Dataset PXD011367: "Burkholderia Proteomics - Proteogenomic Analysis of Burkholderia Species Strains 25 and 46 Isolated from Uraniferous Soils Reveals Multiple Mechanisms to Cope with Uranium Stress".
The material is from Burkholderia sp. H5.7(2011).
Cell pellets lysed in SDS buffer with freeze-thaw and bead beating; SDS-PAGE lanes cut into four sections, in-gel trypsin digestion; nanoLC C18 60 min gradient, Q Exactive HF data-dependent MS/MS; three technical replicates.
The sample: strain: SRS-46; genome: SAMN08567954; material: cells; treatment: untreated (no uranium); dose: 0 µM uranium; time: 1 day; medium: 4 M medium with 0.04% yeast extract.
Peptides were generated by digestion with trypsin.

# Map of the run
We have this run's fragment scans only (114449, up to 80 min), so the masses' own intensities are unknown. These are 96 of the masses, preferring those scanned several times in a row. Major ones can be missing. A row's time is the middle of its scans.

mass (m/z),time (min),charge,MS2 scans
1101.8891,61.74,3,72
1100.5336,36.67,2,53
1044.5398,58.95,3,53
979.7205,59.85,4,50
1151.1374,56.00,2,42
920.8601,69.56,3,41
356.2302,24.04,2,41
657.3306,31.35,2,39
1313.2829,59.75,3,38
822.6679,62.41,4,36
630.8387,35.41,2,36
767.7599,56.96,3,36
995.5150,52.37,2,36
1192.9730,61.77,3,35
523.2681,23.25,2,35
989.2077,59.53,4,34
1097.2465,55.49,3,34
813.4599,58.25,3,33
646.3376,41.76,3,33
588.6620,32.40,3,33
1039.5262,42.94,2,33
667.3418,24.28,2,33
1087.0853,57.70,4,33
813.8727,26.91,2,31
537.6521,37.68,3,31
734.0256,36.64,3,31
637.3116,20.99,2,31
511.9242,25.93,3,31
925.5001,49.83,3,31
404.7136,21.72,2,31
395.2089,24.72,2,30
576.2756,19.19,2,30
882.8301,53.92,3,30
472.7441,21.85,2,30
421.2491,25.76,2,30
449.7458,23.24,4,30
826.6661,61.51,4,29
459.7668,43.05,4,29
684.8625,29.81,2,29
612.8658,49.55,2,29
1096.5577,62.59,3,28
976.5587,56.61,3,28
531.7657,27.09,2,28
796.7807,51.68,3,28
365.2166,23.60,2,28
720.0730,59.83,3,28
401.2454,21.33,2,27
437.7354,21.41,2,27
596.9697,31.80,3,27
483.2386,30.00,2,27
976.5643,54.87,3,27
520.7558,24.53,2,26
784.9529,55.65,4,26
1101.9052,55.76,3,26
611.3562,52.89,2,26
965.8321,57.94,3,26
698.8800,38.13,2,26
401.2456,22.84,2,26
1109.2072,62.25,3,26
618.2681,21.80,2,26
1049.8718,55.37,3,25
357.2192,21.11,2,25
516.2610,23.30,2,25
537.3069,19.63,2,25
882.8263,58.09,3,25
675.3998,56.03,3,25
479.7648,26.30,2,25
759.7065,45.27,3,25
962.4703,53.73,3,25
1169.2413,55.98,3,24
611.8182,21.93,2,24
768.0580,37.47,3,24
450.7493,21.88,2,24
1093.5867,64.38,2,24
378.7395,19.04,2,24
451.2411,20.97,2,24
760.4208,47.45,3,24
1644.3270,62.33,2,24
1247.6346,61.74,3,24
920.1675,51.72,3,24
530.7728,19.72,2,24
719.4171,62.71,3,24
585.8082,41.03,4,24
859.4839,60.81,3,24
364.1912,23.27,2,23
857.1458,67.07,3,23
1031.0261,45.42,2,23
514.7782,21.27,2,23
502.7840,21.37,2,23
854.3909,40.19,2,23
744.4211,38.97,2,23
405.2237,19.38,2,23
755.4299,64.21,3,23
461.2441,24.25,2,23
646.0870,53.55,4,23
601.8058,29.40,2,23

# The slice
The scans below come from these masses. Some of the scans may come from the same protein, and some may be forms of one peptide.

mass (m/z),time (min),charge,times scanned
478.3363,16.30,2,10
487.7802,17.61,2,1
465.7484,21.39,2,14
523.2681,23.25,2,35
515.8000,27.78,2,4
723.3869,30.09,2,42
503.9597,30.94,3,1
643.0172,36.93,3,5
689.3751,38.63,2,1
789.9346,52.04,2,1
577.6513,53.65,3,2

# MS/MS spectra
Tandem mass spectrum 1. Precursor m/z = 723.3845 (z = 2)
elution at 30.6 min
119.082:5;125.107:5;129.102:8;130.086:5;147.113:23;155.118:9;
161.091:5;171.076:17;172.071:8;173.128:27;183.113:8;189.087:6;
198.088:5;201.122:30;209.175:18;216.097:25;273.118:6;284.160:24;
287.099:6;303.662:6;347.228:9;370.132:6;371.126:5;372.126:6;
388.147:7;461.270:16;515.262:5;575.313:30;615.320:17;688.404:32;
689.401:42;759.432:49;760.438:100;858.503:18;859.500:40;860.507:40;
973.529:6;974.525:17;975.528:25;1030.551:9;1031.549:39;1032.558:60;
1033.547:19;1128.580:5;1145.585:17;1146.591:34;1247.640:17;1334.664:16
Top hit: no confident match
Several fragments fit a peptide of similar m/z: LSTNGDVALNNTVK (2+), giving 147.113 = y1 | 201.122 = b2 | 347.228 = y3 | 461.270 = y4 | 575.313 = y5 | 759.432 = y7 | 858.503 = y8 | 973.529 = y9 | 1030.551 = y10

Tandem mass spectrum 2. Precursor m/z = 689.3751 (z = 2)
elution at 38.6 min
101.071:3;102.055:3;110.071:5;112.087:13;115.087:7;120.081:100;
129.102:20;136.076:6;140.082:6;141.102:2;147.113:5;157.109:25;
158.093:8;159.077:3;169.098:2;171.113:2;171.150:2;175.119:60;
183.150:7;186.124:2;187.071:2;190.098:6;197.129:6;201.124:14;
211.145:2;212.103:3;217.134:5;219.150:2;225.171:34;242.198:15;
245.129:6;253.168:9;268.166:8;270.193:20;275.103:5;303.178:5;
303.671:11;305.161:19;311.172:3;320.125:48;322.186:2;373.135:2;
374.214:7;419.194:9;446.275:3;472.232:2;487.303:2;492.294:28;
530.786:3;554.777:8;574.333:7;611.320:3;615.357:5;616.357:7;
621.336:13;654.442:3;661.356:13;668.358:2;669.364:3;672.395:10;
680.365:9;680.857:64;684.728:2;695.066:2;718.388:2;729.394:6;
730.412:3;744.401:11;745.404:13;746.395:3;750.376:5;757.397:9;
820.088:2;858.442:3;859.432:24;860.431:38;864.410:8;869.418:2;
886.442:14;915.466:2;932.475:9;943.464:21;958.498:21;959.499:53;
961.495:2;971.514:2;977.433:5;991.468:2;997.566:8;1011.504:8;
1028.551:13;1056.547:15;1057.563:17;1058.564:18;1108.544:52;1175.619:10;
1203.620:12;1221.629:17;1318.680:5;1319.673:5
Top hit: RIPFNEEGIFR
Confidence: 90%
Interpreted peaks: 102.055 = imm. E | 112.087 = imm. R-NH3 | 120.081 = imm. F | 157.109 = y1-H2O | 158.093 = y1-NH3 | 159.077 = int(EG-CO) | 171.113 = int(GI) | 175.119 = y1 | 183.150 = int(IP-CO) | 187.071 = int(EG) | 211.145 = int(IP) | 217.134 = int(PF-CO) | 242.198 = a2 | 245.129 = int(PF) | 253.168 = b2-NH3 | 270.193 = b2 | 305.161 = y2-NH3 | 311.172 = y5++ | 322.186 = y2 | 373.135 = int(NEE) | 472.232 = b8++ | 492.294 = y4 | 554.777 = y9++ | 611.320 = y10++ | 621.336 = y5 | 680.365 = prec-H2O++ | 680.857 = prec-NH3++ | 750.376 = y6 | 757.397 = b6 | 869.418 = b7-NH3 | 886.442 = b7 | 915.466 = a8 | 943.464 = b8 | 1028.551 = a9 | 1056.547 = b9 | 1108.544 = y9 | 1175.619 = a10 | 1203.620 = b10 | 1221.629 = y10

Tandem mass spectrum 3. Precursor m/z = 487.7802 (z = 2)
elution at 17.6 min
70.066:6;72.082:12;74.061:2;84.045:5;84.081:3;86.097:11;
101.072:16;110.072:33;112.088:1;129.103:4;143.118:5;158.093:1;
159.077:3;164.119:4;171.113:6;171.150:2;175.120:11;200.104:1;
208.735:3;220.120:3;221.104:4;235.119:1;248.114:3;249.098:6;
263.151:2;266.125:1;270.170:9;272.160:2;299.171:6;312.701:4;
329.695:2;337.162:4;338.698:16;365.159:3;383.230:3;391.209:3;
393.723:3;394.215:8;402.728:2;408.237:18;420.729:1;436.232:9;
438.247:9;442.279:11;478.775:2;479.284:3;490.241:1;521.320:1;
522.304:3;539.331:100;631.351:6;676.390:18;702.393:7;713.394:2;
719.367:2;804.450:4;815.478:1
Top hit: VAQHPPVAR
Confidence: 99%
Interpreted peaks: 70.066 = imm. P | 72.082 = imm. V | 84.045 = imm. Q-NH3 | 101.072 = imm. Q | 110.072 = imm. H | 112.088 = imm. R-NH3 | 143.118 = a2 | 158.093 = y1-NH3 | 171.113 = b2 | 175.120 = y1 | 200.104 = int(AQ) | 235.119 = int(HP) | 266.125 = int(QH) | 270.170 = y5++ | 299.171 = b3 | 337.162 = int(AQH) | 338.698 = y6++ | 394.215 = y7-NH3++ | 402.728 = y7++ | 408.237 = a4 | 436.232 = b4 | 438.247 = y8++ | 442.279 = y4 | 478.775 = prec-H2O++ | 522.304 = y5-NH3 | 539.331 = y5 | 676.390 = y6 | 804.450 = y7

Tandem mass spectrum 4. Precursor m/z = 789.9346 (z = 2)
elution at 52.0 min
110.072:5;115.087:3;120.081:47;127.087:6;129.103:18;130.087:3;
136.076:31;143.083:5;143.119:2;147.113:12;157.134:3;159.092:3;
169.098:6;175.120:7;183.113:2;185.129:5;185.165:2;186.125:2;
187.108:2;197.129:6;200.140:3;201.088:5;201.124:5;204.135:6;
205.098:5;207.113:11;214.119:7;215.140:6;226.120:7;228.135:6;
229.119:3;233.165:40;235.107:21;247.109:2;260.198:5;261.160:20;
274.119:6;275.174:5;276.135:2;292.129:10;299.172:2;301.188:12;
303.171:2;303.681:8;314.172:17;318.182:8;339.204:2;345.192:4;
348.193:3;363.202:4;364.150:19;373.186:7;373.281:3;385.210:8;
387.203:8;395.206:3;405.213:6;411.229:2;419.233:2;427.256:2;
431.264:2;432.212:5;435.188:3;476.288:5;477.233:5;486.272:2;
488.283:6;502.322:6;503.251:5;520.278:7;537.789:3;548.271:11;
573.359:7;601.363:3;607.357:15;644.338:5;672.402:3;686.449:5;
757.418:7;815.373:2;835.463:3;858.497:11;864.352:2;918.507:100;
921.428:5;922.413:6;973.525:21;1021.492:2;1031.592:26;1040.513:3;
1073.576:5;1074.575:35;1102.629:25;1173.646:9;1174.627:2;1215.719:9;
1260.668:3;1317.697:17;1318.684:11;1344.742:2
Top hit: YAELALPVDVLYGR
Confidence: 99%
Interpreted peaks: 136.076 = imm. Y | 175.120 = y1 | 207.113 = a2 | 235.107 = b2 | 314.172 = int(AEL) | 364.150 = b3 | 385.210 = int(AELA) | 395.206 = y3 | 411.229 = y7++ | 427.256 = int(ELAL) | 477.233 = b4 | 520.278 = a5 | 548.271 = b5 | 607.357 = y5 | 918.507 = y8 | 1031.592 = y9 | 1102.629 = y10 | 1215.719 = y11 | 1344.742 = y12

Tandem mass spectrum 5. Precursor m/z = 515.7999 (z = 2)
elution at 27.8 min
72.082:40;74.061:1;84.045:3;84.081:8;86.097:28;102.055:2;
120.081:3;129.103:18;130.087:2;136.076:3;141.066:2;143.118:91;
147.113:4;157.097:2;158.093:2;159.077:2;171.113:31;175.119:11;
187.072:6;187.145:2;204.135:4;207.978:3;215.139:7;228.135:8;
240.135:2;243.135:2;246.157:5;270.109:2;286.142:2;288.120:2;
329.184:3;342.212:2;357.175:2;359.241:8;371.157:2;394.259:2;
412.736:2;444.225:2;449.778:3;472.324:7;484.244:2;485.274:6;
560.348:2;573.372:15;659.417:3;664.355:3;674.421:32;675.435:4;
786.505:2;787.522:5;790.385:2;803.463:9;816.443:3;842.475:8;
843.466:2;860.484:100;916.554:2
Top hit: AVGETTIIAR
Confidence: 99%
Interpreted peaks: 72.082 = imm. V | 74.061 = imm. T | 84.045 = imm. E-H2O | 86.097 = imm. L/I | 102.055 = imm. E | 129.103 = int(VG-CO) | 143.118 = a2 | 157.097 = int(VG) | 158.093 = y1-NH3 | 159.077 = int(GE-CO) | 171.113 = b2 | 175.119 = y1 | 187.072 = int(GE) | 187.145 = int(TI-CO) | 215.139 = int(TI) | 228.135 = b3 | 246.157 = y2 | 270.109 = int(GET-H2O) | 286.142 = int(VGE) | 288.120 = int(GET) | 329.184 = a4 | 342.212 = y3-NH3 | 357.175 = b4 | 359.241 = y3 | 472.324 = y4 | 573.372 = y5 | 674.421 = y6 | 803.463 = y7 | 842.475 = y8-H2O | 843.466 = y8-NH3 | 860.484 = y8

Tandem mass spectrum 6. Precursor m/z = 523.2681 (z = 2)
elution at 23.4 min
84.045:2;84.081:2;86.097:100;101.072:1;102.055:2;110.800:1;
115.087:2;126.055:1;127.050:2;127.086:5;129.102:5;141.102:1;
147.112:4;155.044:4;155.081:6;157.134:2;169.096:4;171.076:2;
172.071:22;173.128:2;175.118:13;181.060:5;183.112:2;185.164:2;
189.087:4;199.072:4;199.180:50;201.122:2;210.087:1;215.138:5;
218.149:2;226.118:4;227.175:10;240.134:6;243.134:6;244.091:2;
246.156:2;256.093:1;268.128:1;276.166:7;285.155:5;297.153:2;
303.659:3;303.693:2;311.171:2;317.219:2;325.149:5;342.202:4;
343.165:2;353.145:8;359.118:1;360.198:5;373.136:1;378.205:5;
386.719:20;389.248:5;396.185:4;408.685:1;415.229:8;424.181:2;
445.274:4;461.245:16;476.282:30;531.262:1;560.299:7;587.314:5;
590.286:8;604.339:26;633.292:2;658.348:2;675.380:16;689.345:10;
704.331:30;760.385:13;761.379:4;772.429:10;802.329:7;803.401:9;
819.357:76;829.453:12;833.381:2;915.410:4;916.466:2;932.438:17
Top hit: LIDNETNAR
Confidence: 50%
Next best: LLDNETNAR (50%)
I/L variants: identical fragment masses.
Interpreted peaks, taking the likeliest candidate: 84.045 = imm. E-H2O | 86.097 = imm. L/I | 102.055 = imm. E | 175.118 = y1 | 199.180 = a2 | 227.175 = b2 | 244.091 = int(NE) | 246.156 = y2 | 342.202 = b3 | 359.118 = int(DNE) | 360.198 = y3 | 461.245 = y4 | 590.286 = y5 | 704.331 = y6 | 802.329 = y7-NH3 | 819.357 = y7 | 915.410 = y8-NH3 | 932.438 = y8
Probable co-eluting peptide: ESGPAQSLTR (2+), giving 276.166 = y2 | 389.248 = y3 | 476.282 = y4 | 604.339 = y5 | 675.380 = y6 | 772.429 = y7 | 829.453 = y8

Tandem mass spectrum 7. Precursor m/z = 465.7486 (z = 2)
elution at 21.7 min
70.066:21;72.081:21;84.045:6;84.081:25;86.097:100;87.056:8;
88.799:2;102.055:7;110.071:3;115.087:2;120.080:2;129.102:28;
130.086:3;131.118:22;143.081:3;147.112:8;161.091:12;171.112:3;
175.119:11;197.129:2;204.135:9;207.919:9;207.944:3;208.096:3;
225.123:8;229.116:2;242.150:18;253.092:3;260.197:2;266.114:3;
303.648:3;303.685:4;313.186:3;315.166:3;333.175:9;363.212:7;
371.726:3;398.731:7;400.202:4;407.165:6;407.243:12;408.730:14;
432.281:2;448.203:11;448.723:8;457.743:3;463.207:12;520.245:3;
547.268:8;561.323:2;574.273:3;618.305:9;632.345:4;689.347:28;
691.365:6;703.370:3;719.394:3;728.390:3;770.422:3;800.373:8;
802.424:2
Top hit: LQAAVDEGK
Confidence: 99%
Interpreted peaks: 72.081 = imm. V | 84.045 = imm. E-H2O | 84.081 = imm. K-NH3 | 86.097 = imm. L/I | 102.055 = imm. E | 115.087 = int(AA-CO) | 129.102 = y1-H2O | 130.086 = y1-NH3 | 143.081 = int(AA) | 147.112 = y1 | 171.112 = int(AV) | 204.135 = y2 | 225.123 = b2-NH3 | 242.150 = b2 | 313.186 = b3 | 315.166 = y3-H2O | 333.175 = y3 | 400.202 = y8-H2O++ | 448.203 = y4 | 547.268 = y5 | 618.305 = y6 | 689.347 = y7 | 800.373 = y8-NH3

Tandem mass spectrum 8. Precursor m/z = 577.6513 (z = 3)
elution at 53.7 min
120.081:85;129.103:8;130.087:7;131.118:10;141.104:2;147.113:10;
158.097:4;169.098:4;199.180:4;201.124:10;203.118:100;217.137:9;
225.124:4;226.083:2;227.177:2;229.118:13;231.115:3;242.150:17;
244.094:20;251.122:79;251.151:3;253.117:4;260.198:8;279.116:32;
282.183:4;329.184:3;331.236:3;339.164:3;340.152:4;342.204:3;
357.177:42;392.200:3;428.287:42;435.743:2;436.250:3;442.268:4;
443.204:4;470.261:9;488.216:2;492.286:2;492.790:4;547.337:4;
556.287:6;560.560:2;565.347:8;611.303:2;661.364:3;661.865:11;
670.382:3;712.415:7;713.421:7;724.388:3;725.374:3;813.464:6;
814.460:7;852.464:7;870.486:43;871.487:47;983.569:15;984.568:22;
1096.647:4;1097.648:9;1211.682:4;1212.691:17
Top hit: FMLQDLLGTFHPALK
Confidence: 99%
Interpreted peaks: 120.081 = imm. F | 129.103 = y1-H2O | 130.087 = y1-NH3 | 141.104 = int(PA-CO) | 147.113 = y1 | 169.098 = int(PA) | 199.180 = int(LL-CO) | 201.124 = int(DL-CO) | 227.177 = int(LL) | 229.118 = int(DL) | 242.150 = int(LQ) | 244.094 = int(QD) | 251.122 = a2 | 260.198 = y2 | 279.116 = b2 | 282.183 = int(PAL) | 331.236 = y3 | 342.204 = int(DLL) | 357.177 = int(LQD) | 392.200 = b3 | 428.287 = y4 | 435.743 = y8++ | 443.204 = int(GTFH) | 470.261 = int(LQDL) | 488.216 = int(MLQD) | 492.286 = y9++ | 565.347 = y5 | 661.364 = y12-H2O++ | 661.865 = y12-NH3++ | 712.415 = y6 | 813.464 = y7 | 870.486 = y8 | 871.487 = y8 13C | 983.569 = y9 | 1096.647 = y10 | 1211.682 = y11

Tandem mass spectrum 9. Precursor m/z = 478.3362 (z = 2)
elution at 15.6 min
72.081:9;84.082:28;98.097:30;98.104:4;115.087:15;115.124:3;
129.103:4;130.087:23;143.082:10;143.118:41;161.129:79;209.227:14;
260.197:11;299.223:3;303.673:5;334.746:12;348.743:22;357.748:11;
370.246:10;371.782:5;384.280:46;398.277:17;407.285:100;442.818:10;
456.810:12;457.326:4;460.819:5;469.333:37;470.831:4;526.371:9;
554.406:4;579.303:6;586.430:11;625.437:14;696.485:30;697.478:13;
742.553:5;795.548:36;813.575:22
Top hit: no confident match

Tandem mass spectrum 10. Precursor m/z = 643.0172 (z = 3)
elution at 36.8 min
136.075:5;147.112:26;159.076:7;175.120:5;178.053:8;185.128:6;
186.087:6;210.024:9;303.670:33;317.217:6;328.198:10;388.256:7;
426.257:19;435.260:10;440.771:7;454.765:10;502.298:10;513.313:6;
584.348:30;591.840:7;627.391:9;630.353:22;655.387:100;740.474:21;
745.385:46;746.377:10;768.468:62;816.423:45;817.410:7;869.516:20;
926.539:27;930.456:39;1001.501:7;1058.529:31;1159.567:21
Top hit: ARKIGEASLAALGAWC[+57.0215]PR
Confidence: 60%
Next best: anything else (40%)
Interpreted peaks: 175.120 = y1 | 328.198 = b6++ | 454.765 = b9-H2O++ | 627.391 = a6 | 655.387 = b6 | 926.539 = b9 | 930.456 = y8 | 1001.501 = y9

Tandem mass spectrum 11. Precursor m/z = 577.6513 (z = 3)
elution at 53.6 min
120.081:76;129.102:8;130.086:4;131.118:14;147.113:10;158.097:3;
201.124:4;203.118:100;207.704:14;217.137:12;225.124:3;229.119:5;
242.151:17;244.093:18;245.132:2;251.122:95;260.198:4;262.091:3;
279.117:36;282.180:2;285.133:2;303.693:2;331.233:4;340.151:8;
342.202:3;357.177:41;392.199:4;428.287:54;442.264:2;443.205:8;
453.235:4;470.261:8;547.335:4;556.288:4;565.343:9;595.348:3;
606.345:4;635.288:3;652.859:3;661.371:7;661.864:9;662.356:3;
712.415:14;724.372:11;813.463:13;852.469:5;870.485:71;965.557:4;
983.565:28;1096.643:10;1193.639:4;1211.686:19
The same precursor as scan 8 and at about the same time. Shared peaks include that scan's y4, y5, y6, y7, y8, y9, y10 and y11.
Top hit: FMLQDLLGTFHPALK
Confidence: 99%
Interpreted peaks: 120.081 = imm. F | 129.102 = y1-H2O | 130.086 = y1-NH3 | 147.113 = y1 | 201.124 = int(DL-CO) | 217.137 = int(ML-CO) | 229.119 = int(DL) | 242.151 = int(LQ) | 244.093 = int(QD) | 245.132 = int(ML) | 251.122 = a2 | 260.198 = y2 | 279.117 = b2 | 282.180 = int(PAL) | 285.133 = int(FH) | 331.233 = y3 | 342.202 = int(DLL) | 357.177 = int(LQD) | 392.199 = b3 | 428.287 = y4 | 443.205 = int(GTFH) | 470.261 = int(LQDL) | 565.343 = y5 | 606.345 = y11++ | 635.288 = b5 | 661.371 = y12-H2O++ | 661.864 = y12-NH3++ | 712.415 = y6 | 813.463 = y7 | 852.469 = y8-H2O | 870.485 = y8 | 965.557 = y9-H2O | 983.565 = y9 | 1096.643 = y10 | 1211.686 = y11

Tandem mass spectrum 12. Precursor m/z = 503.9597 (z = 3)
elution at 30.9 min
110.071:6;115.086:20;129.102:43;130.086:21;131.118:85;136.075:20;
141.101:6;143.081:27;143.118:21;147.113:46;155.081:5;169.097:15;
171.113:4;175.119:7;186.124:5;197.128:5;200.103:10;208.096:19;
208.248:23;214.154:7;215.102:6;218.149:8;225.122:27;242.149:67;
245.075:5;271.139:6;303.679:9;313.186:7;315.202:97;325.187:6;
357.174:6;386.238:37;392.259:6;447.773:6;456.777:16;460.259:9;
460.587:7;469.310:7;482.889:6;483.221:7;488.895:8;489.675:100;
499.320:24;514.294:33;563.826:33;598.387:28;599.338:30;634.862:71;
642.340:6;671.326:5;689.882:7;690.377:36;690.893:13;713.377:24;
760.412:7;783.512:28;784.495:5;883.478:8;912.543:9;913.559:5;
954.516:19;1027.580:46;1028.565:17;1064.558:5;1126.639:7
Against scan 7, the neutral mass is about 579.37 Da heavier. Shared peaks include that scan's b2, b3 and y1. Shifted by that mass: scan 7's y2 to 783.512 (y8 here), y3 to 912.543 (y9 here), y4 to 1027.580 (y10 here), y5 to 1126.639 (y11 here).
Top hit: LQAAVDEGKVLAPAK
Confidence: 99%
Interpreted peaks: 115.086 = int(AA-CO) | 129.102 = y1-H2O | 130.086 = y1-NH3 | 141.101 = int(AP-CO) | 143.081 = int(AA) | 143.118 = int(AV-CO) | 147.113 = y1 | 169.097 = int(AP) | 171.113 = int(AV) | 186.124 = int(GK) | 200.103 = int(QA) | 214.154 = a2 | 215.102 = int(VD) | 218.149 = y2 | 225.122 = b2-NH3 | 242.149 = b2 | 245.075 = int(DE) | 271.139 = int(QAA) | 313.186 = b3 | 315.202 = y3 | 357.174 = int(AAVD) | 386.238 = y4 | 392.259 = y8++ | 447.773 = y9-H2O++ | 456.777 = y9++ | 499.320 = y5 | 514.294 = y10++ | 563.826 = y11++ | 598.387 = y6 | 599.338 = y12++ | 634.862 = y13++ | 689.882 = y14-H2O++ | 690.377 = y14-NH3++ | 783.512 = y8 | 912.543 = y9 | 1027.580 = y10 | 1126.639 = y11

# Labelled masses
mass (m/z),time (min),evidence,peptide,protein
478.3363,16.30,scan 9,not assigned,-
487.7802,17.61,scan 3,VAQHPPVAR,Glutathione S-transferase (A0A1B4Q4H2)
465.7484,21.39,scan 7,LQAAVDEGK,Carbon starvation protein A (A0AB74CYE8)
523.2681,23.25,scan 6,LIDNETNAR (I or L uncertain),Carbon starvation protein A (A0AB74CYE8)
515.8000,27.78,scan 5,AVGETTIIAR,Carbon starvation protein A (A0AB74CYE8)
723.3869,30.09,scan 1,not assigned,-
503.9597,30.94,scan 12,LQAAVDEGKVLAPAK,Carbon starvation protein A (A0AB74CYE8)
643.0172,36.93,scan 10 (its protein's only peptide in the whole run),ARKIGEASLAALGAWC[+57.0215]PR (uncertain),"Peptidase C45 (A0A103Z8F9), if the peptide is right (rests on one peptide)"
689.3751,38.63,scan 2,RIPFNEEGIFR,Glutathione S-transferase (A0A1B4Q4H2)
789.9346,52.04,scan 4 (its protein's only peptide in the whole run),YAELALPVDVLYGR,Alpha/beta hydrolase (A0AAQ0FFI3) (rests on one peptide)
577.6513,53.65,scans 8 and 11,FMLQDLLGTFHPALK,Carbon starvation protein A (A0AB74CYE8)

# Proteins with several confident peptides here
- Scans 2 and 3: 2 peptides of Glutathione S-transferase (WT26_27565, A0A1B4Q4H2, Burkholderia cepacia). These scans cover residues 209-217 and 224-234 of its 241 residues.
- Scans 5, 6, 7, 8, 11 and 12: 5 peptides of Carbon starvation protein A (DF015_29535, A0AB74CYE8, Burkholderia ubonensis). These scans cover residues 353-361, 429-438, 491-505 and 612-626 of its 692 residues.